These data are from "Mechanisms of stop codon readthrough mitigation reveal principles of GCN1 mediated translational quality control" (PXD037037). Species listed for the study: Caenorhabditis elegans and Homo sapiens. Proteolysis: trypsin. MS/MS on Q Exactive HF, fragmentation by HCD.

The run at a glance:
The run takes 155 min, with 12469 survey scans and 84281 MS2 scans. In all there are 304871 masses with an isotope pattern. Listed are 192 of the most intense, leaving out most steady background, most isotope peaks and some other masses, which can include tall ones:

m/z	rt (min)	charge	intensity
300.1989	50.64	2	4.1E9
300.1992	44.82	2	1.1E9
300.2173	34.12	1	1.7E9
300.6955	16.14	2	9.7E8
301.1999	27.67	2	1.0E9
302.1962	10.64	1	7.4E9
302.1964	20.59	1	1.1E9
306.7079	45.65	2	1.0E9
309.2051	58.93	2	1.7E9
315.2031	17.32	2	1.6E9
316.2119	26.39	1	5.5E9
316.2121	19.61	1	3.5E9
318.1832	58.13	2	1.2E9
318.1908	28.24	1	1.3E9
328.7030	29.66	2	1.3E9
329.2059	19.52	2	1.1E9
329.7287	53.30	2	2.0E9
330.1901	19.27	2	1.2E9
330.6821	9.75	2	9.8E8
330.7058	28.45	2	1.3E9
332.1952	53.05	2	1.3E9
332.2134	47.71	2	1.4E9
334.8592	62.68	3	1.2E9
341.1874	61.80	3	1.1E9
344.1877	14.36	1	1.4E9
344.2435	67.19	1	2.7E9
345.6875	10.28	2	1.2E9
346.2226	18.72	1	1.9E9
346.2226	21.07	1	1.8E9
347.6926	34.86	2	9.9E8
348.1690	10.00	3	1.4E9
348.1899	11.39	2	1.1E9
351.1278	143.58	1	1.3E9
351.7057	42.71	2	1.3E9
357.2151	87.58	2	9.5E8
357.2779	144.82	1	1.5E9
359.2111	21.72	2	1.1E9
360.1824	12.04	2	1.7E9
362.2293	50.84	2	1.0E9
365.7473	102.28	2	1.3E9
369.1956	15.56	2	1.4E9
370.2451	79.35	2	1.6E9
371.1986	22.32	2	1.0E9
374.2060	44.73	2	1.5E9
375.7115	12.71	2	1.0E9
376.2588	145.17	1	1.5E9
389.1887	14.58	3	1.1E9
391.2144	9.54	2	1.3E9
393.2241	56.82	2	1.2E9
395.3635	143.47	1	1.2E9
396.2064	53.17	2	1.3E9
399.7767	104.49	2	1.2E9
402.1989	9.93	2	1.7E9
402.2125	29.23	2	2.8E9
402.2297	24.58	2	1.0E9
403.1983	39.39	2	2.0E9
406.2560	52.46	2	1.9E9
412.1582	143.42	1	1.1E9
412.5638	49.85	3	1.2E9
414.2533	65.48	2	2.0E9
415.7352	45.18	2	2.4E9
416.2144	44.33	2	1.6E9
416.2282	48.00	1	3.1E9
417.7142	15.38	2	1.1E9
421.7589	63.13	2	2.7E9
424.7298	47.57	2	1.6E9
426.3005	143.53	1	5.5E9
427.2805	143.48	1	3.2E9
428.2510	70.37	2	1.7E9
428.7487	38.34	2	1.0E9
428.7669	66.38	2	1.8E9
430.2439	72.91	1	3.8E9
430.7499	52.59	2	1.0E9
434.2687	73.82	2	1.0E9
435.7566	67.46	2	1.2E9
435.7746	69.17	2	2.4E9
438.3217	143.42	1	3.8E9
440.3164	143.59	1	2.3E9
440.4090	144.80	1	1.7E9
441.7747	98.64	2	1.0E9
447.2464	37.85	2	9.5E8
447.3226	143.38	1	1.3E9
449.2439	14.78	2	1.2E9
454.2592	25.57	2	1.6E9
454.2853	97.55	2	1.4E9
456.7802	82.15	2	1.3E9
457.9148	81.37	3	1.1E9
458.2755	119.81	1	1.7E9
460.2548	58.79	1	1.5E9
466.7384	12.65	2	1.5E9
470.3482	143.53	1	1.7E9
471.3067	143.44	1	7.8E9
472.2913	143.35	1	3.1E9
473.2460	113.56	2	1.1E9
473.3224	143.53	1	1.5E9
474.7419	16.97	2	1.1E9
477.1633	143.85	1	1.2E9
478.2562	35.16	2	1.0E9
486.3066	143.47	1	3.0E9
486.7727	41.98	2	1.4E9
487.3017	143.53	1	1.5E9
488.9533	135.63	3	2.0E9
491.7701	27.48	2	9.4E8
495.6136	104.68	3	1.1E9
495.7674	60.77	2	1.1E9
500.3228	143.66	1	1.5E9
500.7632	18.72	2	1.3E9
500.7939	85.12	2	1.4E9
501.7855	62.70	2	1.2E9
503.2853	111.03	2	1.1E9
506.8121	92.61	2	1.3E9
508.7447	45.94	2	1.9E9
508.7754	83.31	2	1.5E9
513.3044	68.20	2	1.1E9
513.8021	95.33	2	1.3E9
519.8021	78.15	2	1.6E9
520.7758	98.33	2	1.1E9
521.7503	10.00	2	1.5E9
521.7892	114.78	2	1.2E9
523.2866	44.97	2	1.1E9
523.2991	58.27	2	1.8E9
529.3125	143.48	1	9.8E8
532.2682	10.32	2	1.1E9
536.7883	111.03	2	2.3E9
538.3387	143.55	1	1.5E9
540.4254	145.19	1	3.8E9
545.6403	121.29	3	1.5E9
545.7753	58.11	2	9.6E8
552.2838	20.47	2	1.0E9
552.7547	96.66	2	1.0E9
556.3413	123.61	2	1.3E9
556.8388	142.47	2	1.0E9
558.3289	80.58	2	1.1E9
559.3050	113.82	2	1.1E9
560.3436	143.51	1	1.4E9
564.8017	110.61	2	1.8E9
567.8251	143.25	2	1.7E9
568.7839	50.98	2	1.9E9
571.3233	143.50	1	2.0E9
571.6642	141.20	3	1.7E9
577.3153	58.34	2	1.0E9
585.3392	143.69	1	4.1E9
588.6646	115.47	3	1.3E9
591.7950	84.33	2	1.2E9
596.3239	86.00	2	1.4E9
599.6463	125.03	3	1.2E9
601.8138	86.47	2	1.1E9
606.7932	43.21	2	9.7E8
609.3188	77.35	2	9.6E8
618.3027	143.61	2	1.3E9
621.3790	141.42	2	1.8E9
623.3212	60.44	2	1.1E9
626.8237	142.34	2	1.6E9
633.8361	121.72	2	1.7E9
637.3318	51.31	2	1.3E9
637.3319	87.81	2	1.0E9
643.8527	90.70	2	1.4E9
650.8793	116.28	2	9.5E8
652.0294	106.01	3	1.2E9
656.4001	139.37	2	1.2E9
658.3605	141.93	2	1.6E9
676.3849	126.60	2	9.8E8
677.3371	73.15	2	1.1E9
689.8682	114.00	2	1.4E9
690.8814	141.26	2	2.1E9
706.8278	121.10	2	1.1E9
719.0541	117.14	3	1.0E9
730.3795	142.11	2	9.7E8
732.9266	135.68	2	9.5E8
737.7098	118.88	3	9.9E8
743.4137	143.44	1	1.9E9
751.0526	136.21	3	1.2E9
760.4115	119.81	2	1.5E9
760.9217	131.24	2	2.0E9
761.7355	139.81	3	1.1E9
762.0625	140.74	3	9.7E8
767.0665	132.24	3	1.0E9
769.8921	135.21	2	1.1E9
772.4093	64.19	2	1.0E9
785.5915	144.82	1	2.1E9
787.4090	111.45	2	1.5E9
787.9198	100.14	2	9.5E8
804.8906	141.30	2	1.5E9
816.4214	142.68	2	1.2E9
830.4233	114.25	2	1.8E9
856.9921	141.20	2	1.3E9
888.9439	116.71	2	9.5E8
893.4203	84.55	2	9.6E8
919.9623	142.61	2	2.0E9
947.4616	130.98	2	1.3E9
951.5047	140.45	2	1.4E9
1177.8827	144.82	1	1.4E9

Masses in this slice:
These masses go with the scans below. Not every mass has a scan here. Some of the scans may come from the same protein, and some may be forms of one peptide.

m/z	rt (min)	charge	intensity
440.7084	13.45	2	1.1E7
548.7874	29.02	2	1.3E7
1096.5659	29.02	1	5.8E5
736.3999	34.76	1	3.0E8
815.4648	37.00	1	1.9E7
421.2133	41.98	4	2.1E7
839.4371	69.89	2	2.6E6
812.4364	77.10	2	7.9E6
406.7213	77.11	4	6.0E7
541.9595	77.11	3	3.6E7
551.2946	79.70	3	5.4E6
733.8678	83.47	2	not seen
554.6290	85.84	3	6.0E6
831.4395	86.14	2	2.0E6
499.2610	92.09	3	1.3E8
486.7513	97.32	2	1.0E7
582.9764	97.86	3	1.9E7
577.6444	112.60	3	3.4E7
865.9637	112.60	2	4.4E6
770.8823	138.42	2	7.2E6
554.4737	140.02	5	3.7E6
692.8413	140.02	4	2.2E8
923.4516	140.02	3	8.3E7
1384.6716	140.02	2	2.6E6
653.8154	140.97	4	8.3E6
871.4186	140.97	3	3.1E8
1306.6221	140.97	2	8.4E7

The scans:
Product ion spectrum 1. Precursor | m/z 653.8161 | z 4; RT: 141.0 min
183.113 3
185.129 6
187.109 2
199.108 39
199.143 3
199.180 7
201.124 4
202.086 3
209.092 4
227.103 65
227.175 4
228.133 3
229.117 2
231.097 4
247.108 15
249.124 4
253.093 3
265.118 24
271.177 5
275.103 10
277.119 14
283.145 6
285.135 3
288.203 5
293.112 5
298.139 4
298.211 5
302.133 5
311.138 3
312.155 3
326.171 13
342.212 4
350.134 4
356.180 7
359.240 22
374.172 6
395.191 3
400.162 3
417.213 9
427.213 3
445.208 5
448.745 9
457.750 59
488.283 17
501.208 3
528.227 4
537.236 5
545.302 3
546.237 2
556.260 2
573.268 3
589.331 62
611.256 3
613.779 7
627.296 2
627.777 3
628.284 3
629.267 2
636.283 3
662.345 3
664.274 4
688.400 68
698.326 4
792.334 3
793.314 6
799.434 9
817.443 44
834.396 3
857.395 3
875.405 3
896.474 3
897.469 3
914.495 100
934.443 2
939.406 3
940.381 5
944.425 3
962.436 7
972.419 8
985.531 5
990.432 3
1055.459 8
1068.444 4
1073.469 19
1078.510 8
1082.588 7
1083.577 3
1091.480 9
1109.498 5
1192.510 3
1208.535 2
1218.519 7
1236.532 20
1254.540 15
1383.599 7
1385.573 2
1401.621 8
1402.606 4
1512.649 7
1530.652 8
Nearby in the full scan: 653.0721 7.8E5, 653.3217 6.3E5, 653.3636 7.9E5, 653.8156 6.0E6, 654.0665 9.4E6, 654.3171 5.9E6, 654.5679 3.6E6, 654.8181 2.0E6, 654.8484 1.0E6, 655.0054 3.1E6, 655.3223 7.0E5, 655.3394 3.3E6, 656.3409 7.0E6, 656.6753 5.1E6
Match: EYGLQFHDTYFEPAPEVTEALR
ID confidence: 0.99
Protein: Cytochrome b-c1 complex subunit 7 (CELE_T02H6.11, Q9N5E4)
Marked peaks:
183.113	int(VT-H2O)
185.129	int(AL)
199.108	int(EP-CO)
201.124	int(VT)
209.092	int(EP-H2O)
227.103	int(EP)
229.117	int(EV)
231.097	int(TE)
249.124	int(FE-CO)
253.093	int(HD)
265.118	a_2
271.177	y_2-NH3
275.103	b_2-H2O
277.119	int(FE)
283.145	int(YF-CO)
285.135	int(FH)
288.203	y_2
293.112	b_2
298.139	int(EPA)
302.133	int(TEA)
311.138	int(YF)
326.171	int(PEV)
342.212	y_3-NH3
350.134	b_3
359.240	y_3
374.172	int(FEP)
395.191	int(EPAP)
400.162	int(FHD)
445.208	b_4-H2O
448.745	y_8-H2O^2+
457.750	y_8^2+
488.283	y_4
501.208	int(FHDT)
537.236	b_9-H2O^2+
556.260	int(PEVTE)
573.268	b_5-H2O
589.331	y_5
627.296	int(PEVTEA)
627.777	b_10^2+
628.284	b_10^2+ iso1
688.400	y_6
799.434	y_7-H2O
817.443	y_7
857.395	b_7-H2O
875.405	b_7
897.469	y_8-NH3
914.495	y_8
962.436	a_8
972.419	b_8-H2O
985.531	y_9
990.432	b_8
1073.469	b_9-H2O
1082.588	y_10
1091.480	b_9
1236.532	b_10-H2O
1254.540	b_10
1383.599	b_11-H2O
1401.621	b_11
1512.649	b_12-H2O
1530.652	b_12

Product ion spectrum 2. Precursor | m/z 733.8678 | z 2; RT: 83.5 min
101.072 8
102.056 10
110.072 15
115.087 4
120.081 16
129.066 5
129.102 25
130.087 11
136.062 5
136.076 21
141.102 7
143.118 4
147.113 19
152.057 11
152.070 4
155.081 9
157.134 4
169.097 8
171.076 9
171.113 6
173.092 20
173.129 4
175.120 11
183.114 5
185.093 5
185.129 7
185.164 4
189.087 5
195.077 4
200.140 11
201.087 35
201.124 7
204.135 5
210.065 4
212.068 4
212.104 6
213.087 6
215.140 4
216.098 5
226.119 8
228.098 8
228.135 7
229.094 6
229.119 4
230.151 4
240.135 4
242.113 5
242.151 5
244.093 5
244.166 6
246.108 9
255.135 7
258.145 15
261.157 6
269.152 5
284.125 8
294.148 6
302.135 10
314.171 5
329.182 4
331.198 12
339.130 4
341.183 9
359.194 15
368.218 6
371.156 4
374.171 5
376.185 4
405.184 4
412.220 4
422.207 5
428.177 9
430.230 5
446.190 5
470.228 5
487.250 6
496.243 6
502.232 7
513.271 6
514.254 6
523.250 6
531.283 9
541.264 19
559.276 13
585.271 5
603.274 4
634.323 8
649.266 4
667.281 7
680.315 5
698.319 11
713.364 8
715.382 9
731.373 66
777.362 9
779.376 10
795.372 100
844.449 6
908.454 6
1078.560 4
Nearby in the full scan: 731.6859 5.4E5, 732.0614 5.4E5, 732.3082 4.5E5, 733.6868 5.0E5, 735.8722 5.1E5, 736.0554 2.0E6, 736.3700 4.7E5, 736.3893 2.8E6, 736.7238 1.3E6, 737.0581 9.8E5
Match: AETSGLIPP[Oxidation]YQM[Oxidation]K
ID confidence: 0.70
Protein: Cytochrome b-c1 complex subunit 7 (CELE_T02H6.11, Q9N5E4), if the peptide is right
Marked peaks:
101.072	immonium Q
102.056	immonium E
129.102	y_1-H2O
130.087	y_1-NH3
136.076	immonium Y
147.113	y_1
173.092	a_2
201.087	b_2
228.098	int(TSG-H2O)
230.151	y_2-CH4SO
240.135	int(SGL-H2O)
246.108	int(TSG)
258.145	int(SGL)
284.125	b_3-H2O
294.148	y_2
302.135	b_3
359.194	int(TSGL)
371.156	b_4-H2O
374.171	int(PP[Oxidation]Y)
405.184	y_3-NH3
422.207	y_3
428.177	b_5-H2O
446.190	b_5
502.232	int(PP[Oxidation]YQ)
541.264	b_6-H2O
559.276	b_6
585.271	y_4
634.323	y_5-CH4SO
649.266	int(PP[Oxidation]YQM[Oxidation])
698.319	y_5
731.373	y_6-CH4SO
795.372	y_6
908.454	y_7
1078.560	y_9

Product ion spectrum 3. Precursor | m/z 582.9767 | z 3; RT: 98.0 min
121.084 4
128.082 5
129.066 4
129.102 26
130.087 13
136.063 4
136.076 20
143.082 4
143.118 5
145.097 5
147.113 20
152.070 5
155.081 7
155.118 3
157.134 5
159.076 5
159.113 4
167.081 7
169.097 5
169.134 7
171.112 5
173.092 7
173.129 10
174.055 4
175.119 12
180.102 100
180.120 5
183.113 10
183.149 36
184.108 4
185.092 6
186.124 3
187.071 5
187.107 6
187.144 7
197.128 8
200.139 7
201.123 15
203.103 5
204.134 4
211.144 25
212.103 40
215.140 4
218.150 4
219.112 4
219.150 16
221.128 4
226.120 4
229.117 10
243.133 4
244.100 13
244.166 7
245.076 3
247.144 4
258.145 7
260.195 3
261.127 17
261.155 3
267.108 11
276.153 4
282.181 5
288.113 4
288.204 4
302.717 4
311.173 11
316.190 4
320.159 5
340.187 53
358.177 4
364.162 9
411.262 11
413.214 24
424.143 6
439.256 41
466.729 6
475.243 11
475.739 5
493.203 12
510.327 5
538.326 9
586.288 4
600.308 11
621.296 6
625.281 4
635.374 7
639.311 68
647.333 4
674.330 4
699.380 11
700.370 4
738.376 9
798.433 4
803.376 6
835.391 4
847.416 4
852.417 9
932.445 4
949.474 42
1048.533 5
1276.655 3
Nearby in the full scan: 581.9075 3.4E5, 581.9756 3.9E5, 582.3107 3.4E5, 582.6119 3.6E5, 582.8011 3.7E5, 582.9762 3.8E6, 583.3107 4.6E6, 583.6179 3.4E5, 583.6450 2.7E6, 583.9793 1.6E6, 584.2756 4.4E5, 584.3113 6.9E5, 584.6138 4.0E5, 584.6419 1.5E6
Match: LM[Oxidation]PIEVVPNVPEHEK
ID confidence: 0.99
Protein: Large ribosomal subunit protein mL49 (mrpl-49, Q21939)
Marked peaks:
129.102	y_1-H2O
130.087	y_1-NH3
147.113	y_1
197.128	b_2-CH4SO
258.145	y_2-H2O
261.127	b_2
276.153	y_2
311.173	int(VPN)
320.159	y_5^2+
340.187	int(PIE)
358.177	b_3
364.162	int(PEH)
413.214	y_3
439.256	int(PIEV)
466.729	y_8-NH3^2+
475.243	y_8^2+
493.203	int(PEHE)
538.326	int(PIEVV)
600.308	b_5
621.296	y_5-H2O
635.374	b_6-CH4SO
639.311	y_5
674.330	int(PNVPEH)
699.380	b_6
738.376	y_6
798.433	b_7
835.391	y_7-NH3
852.417	y_7
932.445	y_8-NH3
949.474	y_8
1048.533	y_9
1276.655	y_11

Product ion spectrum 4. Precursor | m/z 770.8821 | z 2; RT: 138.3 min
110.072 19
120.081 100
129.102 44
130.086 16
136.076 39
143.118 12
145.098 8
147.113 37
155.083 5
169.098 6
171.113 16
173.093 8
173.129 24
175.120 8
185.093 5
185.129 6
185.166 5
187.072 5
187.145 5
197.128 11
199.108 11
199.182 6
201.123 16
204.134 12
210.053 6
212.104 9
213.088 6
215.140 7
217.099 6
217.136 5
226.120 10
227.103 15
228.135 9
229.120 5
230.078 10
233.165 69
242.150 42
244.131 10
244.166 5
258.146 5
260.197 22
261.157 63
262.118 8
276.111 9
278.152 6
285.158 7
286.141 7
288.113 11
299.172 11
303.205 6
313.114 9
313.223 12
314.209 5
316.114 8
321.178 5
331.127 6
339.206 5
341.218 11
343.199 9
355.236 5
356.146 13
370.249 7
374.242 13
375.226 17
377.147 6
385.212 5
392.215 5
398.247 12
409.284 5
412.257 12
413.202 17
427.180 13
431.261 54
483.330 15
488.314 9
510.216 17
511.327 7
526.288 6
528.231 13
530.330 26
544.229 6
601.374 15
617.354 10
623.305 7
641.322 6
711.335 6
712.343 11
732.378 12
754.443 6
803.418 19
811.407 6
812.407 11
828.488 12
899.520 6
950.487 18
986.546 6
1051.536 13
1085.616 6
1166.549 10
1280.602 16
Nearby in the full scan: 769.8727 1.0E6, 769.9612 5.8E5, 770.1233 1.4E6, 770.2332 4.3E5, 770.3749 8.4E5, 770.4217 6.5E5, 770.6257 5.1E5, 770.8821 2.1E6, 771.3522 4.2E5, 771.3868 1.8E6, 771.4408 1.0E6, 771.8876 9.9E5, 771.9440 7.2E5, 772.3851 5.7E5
Match: IFNDTFADEIDLK
ID confidence: 0.99
Protein: Small ribosomal subunit protein uS17m (mrps-17, Q11189)
Marked peaks:
120.081	immonium F
129.102	y_1-H2O
130.086	y_1-NH3
147.113	y_1
233.165	a_2
260.197	y_2
261.157	b_2
313.114	int(NDT-H2O)
316.114	int(ADE)
331.127	int(NDT)
375.226	y_3
377.147	int(FND)
488.314	y_4
617.354	y_5
732.378	y_6
803.418	y_7
950.487	y_8
1051.536	y_9
1166.549	b_10
1280.602	y_11

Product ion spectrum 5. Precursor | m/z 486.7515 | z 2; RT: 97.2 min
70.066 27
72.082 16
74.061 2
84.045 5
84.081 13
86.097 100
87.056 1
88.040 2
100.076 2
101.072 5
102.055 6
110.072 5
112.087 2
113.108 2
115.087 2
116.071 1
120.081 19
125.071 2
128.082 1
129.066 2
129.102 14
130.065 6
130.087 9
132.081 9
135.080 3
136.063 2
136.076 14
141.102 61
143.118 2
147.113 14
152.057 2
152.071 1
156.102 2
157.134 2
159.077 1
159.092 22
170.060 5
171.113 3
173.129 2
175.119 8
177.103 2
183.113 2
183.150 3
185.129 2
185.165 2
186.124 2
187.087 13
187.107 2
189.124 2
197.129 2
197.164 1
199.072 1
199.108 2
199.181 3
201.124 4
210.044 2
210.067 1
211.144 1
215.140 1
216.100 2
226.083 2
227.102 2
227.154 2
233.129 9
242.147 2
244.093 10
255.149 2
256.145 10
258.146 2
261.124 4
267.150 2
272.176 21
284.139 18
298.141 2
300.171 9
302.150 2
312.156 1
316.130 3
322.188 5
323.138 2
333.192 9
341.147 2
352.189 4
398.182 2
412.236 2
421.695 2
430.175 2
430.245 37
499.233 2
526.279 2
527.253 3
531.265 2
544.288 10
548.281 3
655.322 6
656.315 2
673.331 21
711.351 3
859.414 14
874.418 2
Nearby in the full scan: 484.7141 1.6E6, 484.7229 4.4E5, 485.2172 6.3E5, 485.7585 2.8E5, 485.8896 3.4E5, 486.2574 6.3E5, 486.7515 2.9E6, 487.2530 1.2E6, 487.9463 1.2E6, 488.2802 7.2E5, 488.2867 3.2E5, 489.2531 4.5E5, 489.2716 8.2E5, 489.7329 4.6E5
Match: LWENPWK
ID confidence: 0.99
Protein: Large ribosomal subunit protein mL49 (mrpl-49, Q21939)
Marked peaks:
70.066	immonium P
84.045	immonium E-H2O
84.081	immonium K-NH3
86.097	immonium L/I
87.056	immonium N
102.055	immonium E
129.102	y_1-H2O
130.087	y_1-NH3
147.113	y_1
159.092	immonium W
216.100	int(EN-CO)
226.083	int(EN-H2O)
244.093	int(EN)
256.145	int(PW-CO)
272.176	a_2
284.139	int(PW)
300.171	b_2
316.130	int(WE)
323.138	int(ENP-H2O)
333.192	y_2
341.147	int(ENP)
398.182	int(NPW)
412.236	y_3-H2O
421.695	y_6-NH3^2+
430.175	int(WEN)
430.245	y_3
526.279	y_4-H2O
544.288	y_4
655.322	y_5-H2O
673.331	y_5
859.414	y_6

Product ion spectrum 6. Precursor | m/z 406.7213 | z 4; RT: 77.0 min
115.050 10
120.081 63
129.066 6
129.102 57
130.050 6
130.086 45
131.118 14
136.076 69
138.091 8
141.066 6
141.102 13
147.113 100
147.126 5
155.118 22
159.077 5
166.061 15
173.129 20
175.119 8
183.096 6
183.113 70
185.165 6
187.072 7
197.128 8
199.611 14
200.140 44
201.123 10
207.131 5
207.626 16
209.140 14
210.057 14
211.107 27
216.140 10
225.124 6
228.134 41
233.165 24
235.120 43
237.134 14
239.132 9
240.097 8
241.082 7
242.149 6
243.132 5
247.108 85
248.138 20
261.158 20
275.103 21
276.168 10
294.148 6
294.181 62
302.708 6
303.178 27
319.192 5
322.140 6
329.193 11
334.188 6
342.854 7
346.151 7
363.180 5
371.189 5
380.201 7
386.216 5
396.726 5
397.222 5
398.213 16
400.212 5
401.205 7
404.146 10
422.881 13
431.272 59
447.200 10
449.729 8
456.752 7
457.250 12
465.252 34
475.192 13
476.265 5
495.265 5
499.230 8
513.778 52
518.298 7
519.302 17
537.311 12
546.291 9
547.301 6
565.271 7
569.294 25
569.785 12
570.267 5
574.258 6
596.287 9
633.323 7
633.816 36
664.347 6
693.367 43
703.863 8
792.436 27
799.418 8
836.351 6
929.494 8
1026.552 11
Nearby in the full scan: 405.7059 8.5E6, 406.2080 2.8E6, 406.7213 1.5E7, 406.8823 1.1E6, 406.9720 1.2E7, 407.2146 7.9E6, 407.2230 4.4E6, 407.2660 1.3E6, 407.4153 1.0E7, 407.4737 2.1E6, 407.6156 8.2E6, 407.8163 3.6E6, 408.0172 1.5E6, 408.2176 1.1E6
Match: LNLQEPHVFDQRK
ID confidence: 0.99
Protein: Cytochrome b-c1 complex subunit 7 (CELE_T02H6.11, Q9N5E4)
Marked peaks:
120.081	immonium F
129.102	y_1-H2O
130.086	y_1-NH3
147.113	y_1
200.140	a_2
207.626	y_3-NH3^2+
211.107	b_2-NH3
216.140	y_3^2+
228.134	b_2
334.188	int(PHV)
342.854	y_8^3+
396.726	y_6^2+
431.272	y_3
457.250	b_8-H2O^2+
465.252	y_7^2+
499.230	int(HVFD)
513.778	y_8^2+
569.294	y_9-H2O^2+
569.785	y_9-NH3^2+
596.287	int(PHVFD)
633.323	y_10-H2O^2+
633.816	y_10-NH3^2+
693.367	y_5
792.436	y_6
929.494	y_7
1026.552	y_8

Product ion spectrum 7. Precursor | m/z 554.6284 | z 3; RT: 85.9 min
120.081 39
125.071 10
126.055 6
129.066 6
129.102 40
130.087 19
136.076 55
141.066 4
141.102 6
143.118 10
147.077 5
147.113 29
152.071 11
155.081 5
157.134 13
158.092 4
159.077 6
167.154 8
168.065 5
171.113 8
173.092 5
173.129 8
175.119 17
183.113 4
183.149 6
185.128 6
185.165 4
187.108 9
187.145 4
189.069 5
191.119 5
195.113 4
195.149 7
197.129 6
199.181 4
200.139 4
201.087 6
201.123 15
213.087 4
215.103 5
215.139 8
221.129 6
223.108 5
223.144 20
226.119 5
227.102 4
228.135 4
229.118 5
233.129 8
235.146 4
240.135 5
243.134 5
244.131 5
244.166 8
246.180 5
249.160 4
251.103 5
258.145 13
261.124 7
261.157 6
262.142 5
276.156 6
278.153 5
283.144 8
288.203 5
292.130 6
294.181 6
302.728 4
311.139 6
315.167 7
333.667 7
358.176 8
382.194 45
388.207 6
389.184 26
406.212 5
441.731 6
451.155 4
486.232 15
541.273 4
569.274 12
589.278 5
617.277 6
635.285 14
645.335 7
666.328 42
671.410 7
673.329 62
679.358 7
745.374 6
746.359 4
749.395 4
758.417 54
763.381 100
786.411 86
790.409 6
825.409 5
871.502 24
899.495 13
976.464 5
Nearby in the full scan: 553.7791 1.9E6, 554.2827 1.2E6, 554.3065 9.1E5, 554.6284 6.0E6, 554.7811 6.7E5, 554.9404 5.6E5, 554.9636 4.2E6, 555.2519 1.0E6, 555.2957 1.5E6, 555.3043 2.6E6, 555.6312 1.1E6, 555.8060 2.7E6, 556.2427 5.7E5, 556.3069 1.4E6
Match: ARAETSGLIPPYQMK
ID confidence: 0.99
Protein: Cytochrome b-c1 complex subunit 7 (CELE_T02H6.11, Q9N5E4)
Marked peaks:
129.102	y_1-H2O
130.087	y_1-NH3
136.076	immonium Y
143.118	int(GL-CO)
147.113	y_1
171.113	int(GL)
173.092	int(AE-CO)
195.113	int(PP)
201.087	int(AE)
240.135	int(SGL-H2O)
258.145	int(SGL)
261.124	y_2-NH3
278.153	y_2
292.130	int(YQ)
333.667	y_5^2+
358.176	int(PPY)
382.194	y_6^2+
389.184	y_3-NH3
406.212	y_3
486.232	int(PPYQ)
569.274	y_4
617.277	int(PPYQM)
645.335	a_7
666.328	y_5
673.329	b_7
746.359	y_6-NH3
758.417	a_8
763.381	y_6
786.411	b_8
871.502	a_9
899.495	b_9

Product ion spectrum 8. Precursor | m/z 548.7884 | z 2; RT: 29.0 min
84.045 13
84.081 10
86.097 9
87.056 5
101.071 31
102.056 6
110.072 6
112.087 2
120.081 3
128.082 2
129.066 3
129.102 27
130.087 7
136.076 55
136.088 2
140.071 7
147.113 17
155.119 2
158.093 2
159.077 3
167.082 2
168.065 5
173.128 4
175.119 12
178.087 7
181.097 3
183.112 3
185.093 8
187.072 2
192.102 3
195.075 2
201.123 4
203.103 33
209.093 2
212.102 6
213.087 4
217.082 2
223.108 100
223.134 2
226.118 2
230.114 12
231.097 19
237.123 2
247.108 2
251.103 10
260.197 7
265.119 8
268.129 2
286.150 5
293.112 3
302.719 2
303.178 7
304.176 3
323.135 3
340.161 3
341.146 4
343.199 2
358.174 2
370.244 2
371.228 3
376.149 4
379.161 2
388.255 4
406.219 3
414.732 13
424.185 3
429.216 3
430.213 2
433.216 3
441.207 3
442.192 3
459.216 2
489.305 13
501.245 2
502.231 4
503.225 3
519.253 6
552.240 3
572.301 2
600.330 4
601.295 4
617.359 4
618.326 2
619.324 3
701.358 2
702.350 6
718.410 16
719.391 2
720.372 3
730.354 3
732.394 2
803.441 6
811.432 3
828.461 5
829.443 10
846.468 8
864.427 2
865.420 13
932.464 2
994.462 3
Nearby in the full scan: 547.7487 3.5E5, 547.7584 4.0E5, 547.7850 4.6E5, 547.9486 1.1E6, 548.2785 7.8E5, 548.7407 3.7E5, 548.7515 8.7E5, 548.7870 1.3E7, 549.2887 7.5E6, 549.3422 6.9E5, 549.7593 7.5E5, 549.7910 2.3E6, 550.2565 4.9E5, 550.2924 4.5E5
Match: SYQTQTQLK
ID confidence: 0.99
Protein: Probable prefoldin subunit 4 (pfd-4, Q17435)
Marked peaks:
84.045	immonium Q-NH3
84.081	immonium K-NH3
86.097	immonium L/I
101.071	immonium Q
129.102	y_1-H2O
130.087	y_1-NH3
136.076	immonium Y
147.113	y_1
212.102	int(QT-H2O)
223.108	a_2
230.114	int(QT)
251.103	b_2
260.197	y_2
340.161	int(QTQ-H2O)
343.199	int(TQL)
358.174	int(QTQ)
370.244	y_3-H2O
371.228	y_3-NH3
379.161	b_3
388.255	y_3
414.732	y_7-H2O^2+
489.305	y_4
600.330	y_5-NH3
617.359	y_5
718.410	y_6
828.461	y_7-H2O
829.443	y_7-NH3
846.468	y_7

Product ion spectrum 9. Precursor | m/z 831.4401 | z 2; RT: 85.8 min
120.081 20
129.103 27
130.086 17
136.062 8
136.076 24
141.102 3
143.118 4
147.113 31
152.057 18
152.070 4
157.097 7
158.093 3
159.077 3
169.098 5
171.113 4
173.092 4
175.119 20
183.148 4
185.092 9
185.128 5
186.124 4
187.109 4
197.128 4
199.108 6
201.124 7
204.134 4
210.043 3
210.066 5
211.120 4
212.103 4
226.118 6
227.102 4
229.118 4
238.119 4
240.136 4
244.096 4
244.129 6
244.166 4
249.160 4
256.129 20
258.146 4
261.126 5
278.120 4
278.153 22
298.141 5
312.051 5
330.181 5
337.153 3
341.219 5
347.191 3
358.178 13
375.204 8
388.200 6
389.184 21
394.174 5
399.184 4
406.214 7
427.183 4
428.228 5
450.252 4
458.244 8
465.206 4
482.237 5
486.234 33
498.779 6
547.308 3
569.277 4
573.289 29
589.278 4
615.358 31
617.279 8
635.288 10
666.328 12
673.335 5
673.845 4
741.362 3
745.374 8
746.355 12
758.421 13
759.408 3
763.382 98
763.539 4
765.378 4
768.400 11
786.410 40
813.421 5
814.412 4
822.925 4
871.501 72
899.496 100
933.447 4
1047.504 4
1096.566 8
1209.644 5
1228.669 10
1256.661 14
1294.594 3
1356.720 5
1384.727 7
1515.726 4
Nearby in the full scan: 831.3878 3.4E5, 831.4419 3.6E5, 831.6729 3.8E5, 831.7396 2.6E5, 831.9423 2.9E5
The same neutral mass as scan 7, in a different charge state and at about the same time. The peaks in common include scan 7's b_8, b_9, y_1, y_2, y_3, y_4, y_5 and y_6.
Match: ARAETSGLIPPYQMK
ID confidence: 0.99
Protein: Cytochrome b-c1 complex subunit 7 (CELE_T02H6.11, Q9N5E4)
Marked peaks:
129.103	y_1-H2O
130.086	y_1-NH3
136.076	immonium Y
143.118	int(GL-CO)
147.113	y_1
171.113	int(GL)
211.120	b_2-NH3
240.136	int(SGL-H2O)
258.146	int(SGL)
261.126	y_2-NH3
278.153	y_2
358.178	int(PPY)
388.200	y_3-H2O
389.184	y_3-NH3
406.214	y_3
428.228	b_4
450.252	b_9^2+
486.234	int(PPYQ)
498.779	b_10^2+
547.308	b_11^2+
569.277	y_4
617.279	int(PPYQM)
666.328	y_5
673.335	b_7
673.845	y_12-NH3^2+
746.355	y_6-NH3
758.421	a_8
763.382	y_6
768.400	b_8-H2O
786.410	b_8
822.925	p-NH3^2+
871.501	a_9
899.496	b_9
1228.669	a_12
1256.661	b_12
1384.727	b_13

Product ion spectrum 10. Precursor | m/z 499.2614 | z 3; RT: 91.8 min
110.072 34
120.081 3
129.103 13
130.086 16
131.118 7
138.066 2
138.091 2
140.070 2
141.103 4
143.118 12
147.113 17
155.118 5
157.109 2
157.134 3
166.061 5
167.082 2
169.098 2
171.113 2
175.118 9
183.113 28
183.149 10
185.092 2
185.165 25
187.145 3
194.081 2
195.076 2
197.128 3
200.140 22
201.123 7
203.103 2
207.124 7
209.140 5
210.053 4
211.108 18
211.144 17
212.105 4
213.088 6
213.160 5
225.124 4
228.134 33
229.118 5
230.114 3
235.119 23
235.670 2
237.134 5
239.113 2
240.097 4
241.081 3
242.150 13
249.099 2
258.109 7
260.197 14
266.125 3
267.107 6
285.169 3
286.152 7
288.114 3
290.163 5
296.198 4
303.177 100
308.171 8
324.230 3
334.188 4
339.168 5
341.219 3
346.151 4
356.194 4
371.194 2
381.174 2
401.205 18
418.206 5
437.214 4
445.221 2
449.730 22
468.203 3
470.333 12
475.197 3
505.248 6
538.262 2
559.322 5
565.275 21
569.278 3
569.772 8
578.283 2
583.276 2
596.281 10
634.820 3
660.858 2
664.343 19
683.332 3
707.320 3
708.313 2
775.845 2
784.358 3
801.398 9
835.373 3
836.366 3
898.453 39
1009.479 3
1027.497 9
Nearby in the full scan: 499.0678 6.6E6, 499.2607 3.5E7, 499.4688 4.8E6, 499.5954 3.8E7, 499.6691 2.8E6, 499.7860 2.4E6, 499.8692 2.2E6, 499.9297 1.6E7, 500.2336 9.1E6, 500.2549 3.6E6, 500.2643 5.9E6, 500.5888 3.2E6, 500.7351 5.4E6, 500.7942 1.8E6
Compared with scan 6, the neutral mass is about 128.09 Da lighter. Recurring here: that scan's b_2. Moved by the same mass, divided by the ion's charge: scan 6's y_3 to 303.177 (y_2 here), y_5 to 565.275 (y_4 here), y_6 to 664.343 (y_5 here), y_7 to 801.398 (y_6 here), y_7^2+ to 401.205 (y_6^2+ here).
Match: LNLQEPHVFDQR
ID confidence: 0.99
Protein: Cytochrome b-c1 complex subunit 7 (CELE_T02H6.11, Q9N5E4)
Marked peaks:
110.072	immonium H
120.081	immonium F
157.109	y_1-H2O
175.118	y_1
200.140	a_2
207.124	int(PH-CO)
209.140	int(HV-CO)
211.108	b_2-NH3
228.134	b_2
230.114	int(QE-CO)
235.119	int(PH)
237.134	int(HV)
240.097	int(QE-H2O)
242.150	int(LQ)
258.109	int(QE)
285.169	y_2-H2O
286.152	y_2-NH3
303.177	y_2
334.188	int(PHV)
341.219	b_3
356.194	int(NLQ)
371.194	int(LQE)
401.205	y_6^2+
418.206	y_3
449.730	y_7^2+
505.248	y_8-H2O^2+
565.275	y_4
569.278	y_9-H2O^2+
569.772	y_9-NH3^2+
578.283	y_9^2+
596.281	int(PHVFD)
634.820	y_10^2+
664.343	y_5
683.332	y_11-NH3^2+
801.398	y_6
898.453	y_7
1009.479	y_8-H2O
1027.497	y_8

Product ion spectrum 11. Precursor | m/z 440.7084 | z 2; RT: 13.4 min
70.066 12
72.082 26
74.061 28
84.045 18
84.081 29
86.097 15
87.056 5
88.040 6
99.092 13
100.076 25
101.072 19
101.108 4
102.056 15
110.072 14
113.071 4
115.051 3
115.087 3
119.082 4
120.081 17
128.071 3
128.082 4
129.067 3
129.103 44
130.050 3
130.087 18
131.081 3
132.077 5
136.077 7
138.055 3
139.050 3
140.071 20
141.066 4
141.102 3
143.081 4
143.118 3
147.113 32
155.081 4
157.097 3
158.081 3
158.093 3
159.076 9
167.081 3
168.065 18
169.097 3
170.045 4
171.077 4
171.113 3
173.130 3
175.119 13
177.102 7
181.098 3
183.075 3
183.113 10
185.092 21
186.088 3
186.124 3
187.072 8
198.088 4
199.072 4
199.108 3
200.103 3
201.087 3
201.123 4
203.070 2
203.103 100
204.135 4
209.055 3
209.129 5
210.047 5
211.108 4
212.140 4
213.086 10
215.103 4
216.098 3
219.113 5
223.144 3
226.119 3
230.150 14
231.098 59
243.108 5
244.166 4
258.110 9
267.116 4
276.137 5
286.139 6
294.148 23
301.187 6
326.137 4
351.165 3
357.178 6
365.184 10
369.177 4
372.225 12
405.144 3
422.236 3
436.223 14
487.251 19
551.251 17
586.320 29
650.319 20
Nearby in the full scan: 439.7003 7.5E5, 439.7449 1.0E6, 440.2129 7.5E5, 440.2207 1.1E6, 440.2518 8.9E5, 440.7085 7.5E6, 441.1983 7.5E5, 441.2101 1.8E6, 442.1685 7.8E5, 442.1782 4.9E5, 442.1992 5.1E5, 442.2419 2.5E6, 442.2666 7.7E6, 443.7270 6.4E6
Match: TEVDAAM[Oxidation]K
ID confidence: 0.99
Protein: Heterogeneous nuclear ribonucleoprotein A1 (hrpa-1, Q22037)
Marked peaks:
72.082	immonium V
74.061	a_1
84.045	immonium E-H2O
84.081	immonium K-NH3
88.040	immonium D
101.108	immonium K
102.056	immonium E
129.103	y_1-H2O
130.087	y_1-NH3
147.113	y_1
203.103	a_2
213.086	b_2-H2O
230.150	y_2-CH4SO
231.098	b_2
258.110	int(DAA)
276.137	y_2-H2O
286.139	int(VDA)
294.148	y_2
301.187	y_3-CH4SO
357.178	int(VDAA)
365.184	y_3
372.225	y_4-CH4SO
405.144	int(DAAM[Oxidation])
436.223	y_4
487.251	y_5-CH4SO
551.251	y_5
586.320	y_6-CH4SO
650.319	y_6

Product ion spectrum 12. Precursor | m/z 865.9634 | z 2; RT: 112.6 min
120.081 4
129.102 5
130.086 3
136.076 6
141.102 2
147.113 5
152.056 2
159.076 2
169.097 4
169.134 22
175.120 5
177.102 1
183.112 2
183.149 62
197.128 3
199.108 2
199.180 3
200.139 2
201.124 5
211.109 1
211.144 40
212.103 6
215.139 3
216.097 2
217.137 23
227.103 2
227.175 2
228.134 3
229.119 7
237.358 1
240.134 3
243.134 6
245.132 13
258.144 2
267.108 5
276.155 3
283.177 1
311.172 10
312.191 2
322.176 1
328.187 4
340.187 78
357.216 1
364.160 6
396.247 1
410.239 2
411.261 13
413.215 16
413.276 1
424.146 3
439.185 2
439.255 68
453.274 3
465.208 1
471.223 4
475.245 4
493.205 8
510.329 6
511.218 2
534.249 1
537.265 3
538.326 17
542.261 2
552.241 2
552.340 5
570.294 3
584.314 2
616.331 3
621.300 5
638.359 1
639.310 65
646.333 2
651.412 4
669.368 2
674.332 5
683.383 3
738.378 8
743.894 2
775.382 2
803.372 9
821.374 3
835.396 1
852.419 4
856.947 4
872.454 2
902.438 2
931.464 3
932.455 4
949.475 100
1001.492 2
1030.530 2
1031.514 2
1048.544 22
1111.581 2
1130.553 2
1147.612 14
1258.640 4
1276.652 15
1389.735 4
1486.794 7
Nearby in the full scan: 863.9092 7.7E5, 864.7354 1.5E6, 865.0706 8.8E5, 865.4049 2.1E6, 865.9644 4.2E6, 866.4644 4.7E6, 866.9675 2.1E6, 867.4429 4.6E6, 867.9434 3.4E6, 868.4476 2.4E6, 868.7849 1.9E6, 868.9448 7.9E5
Against scan 3, the neutral mass is about 16.00 Da lighter. The peaks in common include scan 3's y_3, y_5, y_6, y_7, y_8, y_8^2+, y_9 and y_11. Moved by the same mass: scan 3's b_2 to 245.132, b_5 to 584.314, b_6 to 683.383.
Match: LMPIEVVPNVPEHEK
ID confidence: 0.99
Protein: Large ribosomal subunit protein mL49 (mrpl-49, Q21939)
Marked peaks:
129.102	y_1-H2O
130.086	y_1-NH3
147.113	y_1
169.134	int(VP-CO)
183.149	int(PI-CO)
197.128	int(VP)
199.108	int(PE-CO)
201.124	int(EV-CO)
211.109	int(EV-H2O)
211.144	int(PI)
212.103	int(PN)
215.139	int(IE-CO)
217.137	a_2
227.103	int(PE)
229.119	int(EV)
243.134	int(IE)
245.132	b_2
258.144	y_2-H2O
267.108	int(EH)
276.155	y_2
311.172	int(VPN)
322.176	int(PIE-H2O)
328.187	int(EVV)
340.187	int(PIE)
364.160	int(PEH)
410.239	int(VVPN)
413.215	y_3
439.255	int(PIEV)
475.245	y_8^2+
493.205	int(PEHE)
537.265	int(PNVPE)
538.326	int(PIEVV)
542.261	y_4
584.314	b_5
621.300	y_5-H2O
639.310	y_5
683.383	b_6
738.378	y_6
743.894	y_13^2+
835.396	y_7-NH3
852.419	y_7
856.947	p-H2O^2+
931.464	y_8-H2O
932.455	y_8-NH3
949.475	y_8
1030.530	y_9-H2O
1031.514	y_9-NH3
1048.544	y_9
1147.612	y_10
1258.640	y_11-H2O
1276.652	y_11
1389.735	y_12
1486.794	y_13

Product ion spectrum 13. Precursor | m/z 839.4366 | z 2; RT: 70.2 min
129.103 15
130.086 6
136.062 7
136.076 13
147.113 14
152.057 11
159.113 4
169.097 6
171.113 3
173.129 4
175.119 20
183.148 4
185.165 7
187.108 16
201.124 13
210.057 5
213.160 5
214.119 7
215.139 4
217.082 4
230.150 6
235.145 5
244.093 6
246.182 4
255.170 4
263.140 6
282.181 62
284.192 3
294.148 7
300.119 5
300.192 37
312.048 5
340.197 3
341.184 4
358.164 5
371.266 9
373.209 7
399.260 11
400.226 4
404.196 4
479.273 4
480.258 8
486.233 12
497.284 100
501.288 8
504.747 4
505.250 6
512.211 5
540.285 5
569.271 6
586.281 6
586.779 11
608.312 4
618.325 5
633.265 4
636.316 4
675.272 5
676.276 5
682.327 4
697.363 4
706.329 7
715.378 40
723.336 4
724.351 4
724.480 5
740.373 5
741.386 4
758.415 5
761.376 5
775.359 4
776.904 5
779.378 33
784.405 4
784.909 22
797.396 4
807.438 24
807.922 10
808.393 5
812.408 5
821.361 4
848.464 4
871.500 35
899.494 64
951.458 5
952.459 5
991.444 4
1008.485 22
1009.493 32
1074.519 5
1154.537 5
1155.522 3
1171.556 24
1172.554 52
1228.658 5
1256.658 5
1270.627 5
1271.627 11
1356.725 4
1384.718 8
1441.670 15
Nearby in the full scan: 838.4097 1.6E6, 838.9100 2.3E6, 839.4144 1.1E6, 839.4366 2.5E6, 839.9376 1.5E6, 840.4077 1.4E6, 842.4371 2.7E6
Compared with scan 9, the neutral mass is about 15.99 Da heavier. Recurring here: scan 9's b_9, b_12, b_13 and y_1. Moved by the same mass: scan 9's y_2 to 294.148, y_5 to 682.327, y_6 to 779.378.
Match: ARAETSGLIPPYQM[Oxidation]K
ID confidence: 0.90
Protein: Cytochrome b-c1 complex subunit 7 (CELE_T02H6.11, Q9N5E4)
Marked peaks:
129.103	y_1-H2O
130.086	y_1-NH3
136.076	immonium Y
147.113	y_1
230.150	y_2-CH4SO
294.148	y_2
404.196	y_3-H2O
618.325	y_5-CH4SO
682.327	y_5
715.378	y_6-CH4SO
779.378	y_6
807.438	p-CH4SO^2+
871.500	a_9
899.494	b_9
1256.658	b_12
1356.725	a_13
1384.718	b_13

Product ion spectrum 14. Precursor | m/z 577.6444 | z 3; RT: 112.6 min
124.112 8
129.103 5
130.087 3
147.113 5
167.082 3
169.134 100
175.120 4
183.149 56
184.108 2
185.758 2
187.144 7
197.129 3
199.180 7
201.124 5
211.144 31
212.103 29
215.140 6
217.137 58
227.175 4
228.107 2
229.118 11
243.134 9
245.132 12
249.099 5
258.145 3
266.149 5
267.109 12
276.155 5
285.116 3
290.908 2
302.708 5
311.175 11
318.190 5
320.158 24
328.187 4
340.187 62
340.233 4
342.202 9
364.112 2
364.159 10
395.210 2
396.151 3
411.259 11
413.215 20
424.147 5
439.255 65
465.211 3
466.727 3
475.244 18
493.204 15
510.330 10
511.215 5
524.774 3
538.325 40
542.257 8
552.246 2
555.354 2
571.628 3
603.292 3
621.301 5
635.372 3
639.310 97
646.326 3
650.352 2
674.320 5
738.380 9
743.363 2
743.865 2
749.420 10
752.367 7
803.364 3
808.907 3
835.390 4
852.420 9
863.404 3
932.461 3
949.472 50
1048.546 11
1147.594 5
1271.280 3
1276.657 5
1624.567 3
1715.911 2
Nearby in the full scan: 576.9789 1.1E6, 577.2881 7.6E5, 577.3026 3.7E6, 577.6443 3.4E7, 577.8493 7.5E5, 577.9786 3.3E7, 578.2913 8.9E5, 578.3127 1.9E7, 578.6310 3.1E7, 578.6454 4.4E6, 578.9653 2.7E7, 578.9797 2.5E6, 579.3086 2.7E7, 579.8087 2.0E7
Same neutral mass as scan 12, in a different charge state and at about the same time. The peaks in common include that scan's y_4, y_5, y_6, y_7, y_8, y_8^2+, y_9 and y_11.
Match: LMPIEVVPNVPEHEK
ID confidence: 0.99
Protein: Large ribosomal subunit protein mL49 (mrpl-49, Q21939)
Marked peaks:
129.103	y_1-H2O
130.087	y_1-NH3
147.113	y_1
217.137	a_2
245.132	b_2
258.145	y_2-H2O
276.155	y_2
320.158	y_5^2+
328.187	int(EVV)
340.187	int(PIE)
342.202	int(IEV)
364.159	int(PEH)
396.151	int(EHE)
413.215	y_3
439.255	int(PIEV)
466.727	y_8-NH3^2+
475.244	y_8^2+
493.204	int(PEHE)
524.774	y_9^2+
538.325	int(PIEVV)
542.257	y_4
621.301	y_5-H2O
635.372	int(PIEVVP)
639.310	y_5
738.380	y_6
835.390	y_7-NH3
852.420	y_7
949.472	y_8
1048.546	y_9
1276.657	y_11

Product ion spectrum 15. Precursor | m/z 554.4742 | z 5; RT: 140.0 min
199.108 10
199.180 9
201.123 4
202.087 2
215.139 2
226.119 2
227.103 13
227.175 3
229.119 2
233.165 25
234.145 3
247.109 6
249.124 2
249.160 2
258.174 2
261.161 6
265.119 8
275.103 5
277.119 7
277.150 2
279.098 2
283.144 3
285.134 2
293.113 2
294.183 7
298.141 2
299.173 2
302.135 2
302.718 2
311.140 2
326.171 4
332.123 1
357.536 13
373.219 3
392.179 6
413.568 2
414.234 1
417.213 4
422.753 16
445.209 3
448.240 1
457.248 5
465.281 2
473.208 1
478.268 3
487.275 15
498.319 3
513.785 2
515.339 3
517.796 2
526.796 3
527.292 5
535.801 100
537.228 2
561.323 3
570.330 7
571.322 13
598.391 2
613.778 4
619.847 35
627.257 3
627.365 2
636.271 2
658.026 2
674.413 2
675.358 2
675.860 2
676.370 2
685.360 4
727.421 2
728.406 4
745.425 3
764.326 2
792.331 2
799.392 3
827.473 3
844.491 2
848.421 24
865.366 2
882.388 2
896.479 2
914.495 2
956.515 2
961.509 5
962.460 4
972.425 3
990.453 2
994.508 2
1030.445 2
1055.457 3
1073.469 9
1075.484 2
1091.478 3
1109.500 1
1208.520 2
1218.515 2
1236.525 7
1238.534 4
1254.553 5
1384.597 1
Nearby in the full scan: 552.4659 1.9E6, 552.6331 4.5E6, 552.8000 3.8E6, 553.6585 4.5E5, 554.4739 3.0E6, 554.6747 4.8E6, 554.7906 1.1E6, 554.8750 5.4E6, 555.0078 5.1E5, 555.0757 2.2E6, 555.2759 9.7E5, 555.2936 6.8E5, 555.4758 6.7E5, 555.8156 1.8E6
Compared with scan 1, this peptide measures about 156.10 Da heavier. Recurring here: scan 1's b_2, b_9 and b_10. Shifted by that mass, divided by the ion's charge: scan 1's y_3 to 515.339 (y_4 here), y_5 to 745.425 (y_6 here), y_6 to 844.491 (y_7 here), y_8^2+ to 535.801 (y_9^2+ here).
Match: EYGLQFHDTYFEPAPEVTEALRR
ID confidence: 0.90
Protein: Cytochrome b-c1 complex subunit 7 (CELE_T02H6.11, Q9N5E4)
Marked peaks:
199.108	int(EP-CO)
201.123	int(VT)
227.103	int(EP)
229.119	int(EV)
249.124	int(FE-CO)
258.174	y_4^2+
265.119	a_2
275.103	b_2-H2O
277.119	int(FE)
283.144	int(YF-CO)
285.134	int(FH)
293.113	b_2
298.141	int(EPA)
299.173	int(GLQ)
302.135	int(TEA)
311.140	int(YF)
326.171	int(PEV)
332.123	b_3-H2O
357.536	y_9^3+
373.219	y_6^2+
413.568	y_11^3+
422.753	y_7^2+
445.209	b_4-H2O
478.268	y_8-H2O^2+
487.275	y_8^2+
498.319	y_4-NH3
515.339	y_4
526.796	y_9-H2O^2+
527.292	y_9-NH3^2+
535.801	y_9^2+
571.322	y_10^2+
619.847	y_11^2+
675.358	y_12-H2O^2+
675.860	y_12-NH3^2+
727.421	y_6-H2O
728.406	y_6-NH3
745.425	y_6
827.473	y_7-NH3
844.491	y_7
956.515	y_8-NH3
972.425	b_8-H2O
1073.469	b_9-H2O
1091.478	b_9
1236.525	b_10-H2O
1254.553	b_10
1384.597	b_11-NH3

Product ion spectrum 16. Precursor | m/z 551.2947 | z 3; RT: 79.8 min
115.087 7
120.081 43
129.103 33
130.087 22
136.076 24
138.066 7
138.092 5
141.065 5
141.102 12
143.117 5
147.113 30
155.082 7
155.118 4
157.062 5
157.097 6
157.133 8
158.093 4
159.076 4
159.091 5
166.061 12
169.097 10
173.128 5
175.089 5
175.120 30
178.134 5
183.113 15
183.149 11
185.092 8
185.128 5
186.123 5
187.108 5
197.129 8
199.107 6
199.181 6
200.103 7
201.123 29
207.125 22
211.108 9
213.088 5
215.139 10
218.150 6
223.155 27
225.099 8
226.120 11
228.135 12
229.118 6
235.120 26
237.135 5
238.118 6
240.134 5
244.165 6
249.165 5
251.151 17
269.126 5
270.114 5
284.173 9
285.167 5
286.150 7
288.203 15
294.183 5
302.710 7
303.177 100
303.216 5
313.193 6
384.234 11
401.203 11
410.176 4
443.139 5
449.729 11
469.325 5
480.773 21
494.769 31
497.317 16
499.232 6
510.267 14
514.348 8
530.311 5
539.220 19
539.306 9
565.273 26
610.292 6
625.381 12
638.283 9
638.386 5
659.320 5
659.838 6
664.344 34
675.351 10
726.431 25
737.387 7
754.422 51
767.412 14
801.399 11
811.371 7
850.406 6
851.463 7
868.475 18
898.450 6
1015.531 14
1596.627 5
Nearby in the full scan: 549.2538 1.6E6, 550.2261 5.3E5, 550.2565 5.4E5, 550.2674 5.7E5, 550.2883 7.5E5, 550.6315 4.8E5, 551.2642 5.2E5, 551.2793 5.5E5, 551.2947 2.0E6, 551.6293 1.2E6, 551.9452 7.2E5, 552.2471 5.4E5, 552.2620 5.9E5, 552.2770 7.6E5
Against scan 10, the neutral mass is about 156.10 Da heavier. Recurring here: that scan's y_1, y_2, y_4, y_5, y_6, y_6^2+, y_7 and y_7^2+. Moved by the same mass: that scan's b_2 to 384.234 (b_3 here), b_3 to 497.317 (b_4 here).
Match: RLNLQEPHVFDQR
ID confidence: 0.99
Protein: Cytochrome b-c1 complex subunit 7 (CELE_T02H6.11, Q9N5E4)
Marked peaks:
120.081	immonium F
158.093	y_1-NH3
175.120	y_1
249.165	b_4^2+
285.167	y_2-H2O
286.150	y_2-NH3
303.177	y_2
313.193	b_5^2+
384.234	b_3
401.203	y_6^2+
449.729	y_7^2+
469.325	a_4
494.769	b_8^2+
497.317	b_4
499.232	int(HVFD)
565.273	y_4
625.381	b_5
664.344	y_5
675.351	b_11^2+
737.387	b_6-NH3
754.422	b_6
801.399	y_6
851.463	b_7
898.450	y_7
Likely co-fragmented peptide: HSANEVFTEVNHLR/3 at m/z 551.61, with b_2 225.099, y_2 288.203, b_4 410.176, b_5 539.220, y_4 539.306, y_6 767.412, y_8 1015.531

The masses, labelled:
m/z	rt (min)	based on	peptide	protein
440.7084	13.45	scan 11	TEVDAAM[Oxidation]K	hrpa-1
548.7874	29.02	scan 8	SYQTQTQLK	pfd-4
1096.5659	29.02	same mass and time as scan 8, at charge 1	SYQTQTQLK	pfd-4
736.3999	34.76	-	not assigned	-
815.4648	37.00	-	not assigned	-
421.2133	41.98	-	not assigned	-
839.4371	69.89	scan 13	ARAETSGLIPPYQM[Oxidation]K	Cytochrome b-c1 complex subunit 7 (Q9N5E4)
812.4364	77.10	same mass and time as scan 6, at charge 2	LNLQEPHVFDQRK	Cytochrome b-c1 complex subunit 7 (Q9N5E4)
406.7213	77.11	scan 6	LNLQEPHVFDQRK	Cytochrome b-c1 complex subunit 7 (Q9N5E4)
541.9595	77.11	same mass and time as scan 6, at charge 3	LNLQEPHVFDQRK	Cytochrome b-c1 complex subunit 7 (Q9N5E4)
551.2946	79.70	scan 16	RLNLQEPHVFDQR	Cytochrome b-c1 complex subunit 7 (Q9N5E4)
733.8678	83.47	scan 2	AETSGLIPP[Oxidation]YQM[Oxidation]K (uncertain)	Cytochrome b-c1 complex subunit 7 (Q9N5E4), if the peptide is right
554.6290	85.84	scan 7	ARAETSGLIPPYQMK	Cytochrome b-c1 complex subunit 7 (Q9N5E4)
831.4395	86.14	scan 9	ARAETSGLIPPYQMK	Cytochrome b-c1 complex subunit 7 (Q9N5E4)
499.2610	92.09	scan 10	LNLQEPHVFDQR	Cytochrome b-c1 complex subunit 7 (Q9N5E4)
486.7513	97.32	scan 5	LWENPWK	mrpl-49
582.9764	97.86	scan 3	LM[Oxidation]PIEVVPNVPEHEK	mrpl-49
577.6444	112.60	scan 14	LMPIEVVPNVPEHEK	mrpl-49
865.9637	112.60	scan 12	LMPIEVVPNVPEHEK	mrpl-49
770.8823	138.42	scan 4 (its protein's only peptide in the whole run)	IFNDTFADEIDLK	mrps-17 (rests on one peptide)
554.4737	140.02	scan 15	EYGLQFHDTYFEPAPEVTEALRR	Cytochrome b-c1 complex subunit 7 (Q9N5E4)
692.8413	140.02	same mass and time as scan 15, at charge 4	EYGLQFHDTYFEPAPEVTEALRR	Cytochrome b-c1 complex subunit 7 (Q9N5E4)
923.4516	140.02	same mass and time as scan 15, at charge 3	EYGLQFHDTYFEPAPEVTEALRR	Cytochrome b-c1 complex subunit 7 (Q9N5E4)
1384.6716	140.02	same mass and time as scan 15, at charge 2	EYGLQFHDTYFEPAPEVTEALRR	Cytochrome b-c1 complex subunit 7 (Q9N5E4)
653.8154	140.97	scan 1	EYGLQFHDTYFEPAPEVTEALR	Cytochrome b-c1 complex subunit 7 (Q9N5E4)
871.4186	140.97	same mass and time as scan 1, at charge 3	EYGLQFHDTYFEPAPEVTEALR	Cytochrome b-c1 complex subunit 7 (Q9N5E4)
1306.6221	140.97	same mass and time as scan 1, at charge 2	EYGLQFHDTYFEPAPEVTEALR	Cytochrome b-c1 complex subunit 7 (Q9N5E4)

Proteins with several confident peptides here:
- Scans 1, 6, 7, 9, 10, 13, 15 and 16: 6 peptides of Cytochrome b-c1 complex subunit 7 (CELE_T02H6.11, Q9N5E4). These scans cover residues 35-70 and 114-128 of its 130 residues. Scan 2 may belong here too.
- Scans 3, 5, 12 and 14: 2 peptides of Large ribosomal subunit protein mL49 (mrpl-49, Q21939). These scans cover residues 30-36 and 62-76 of its 187 residues.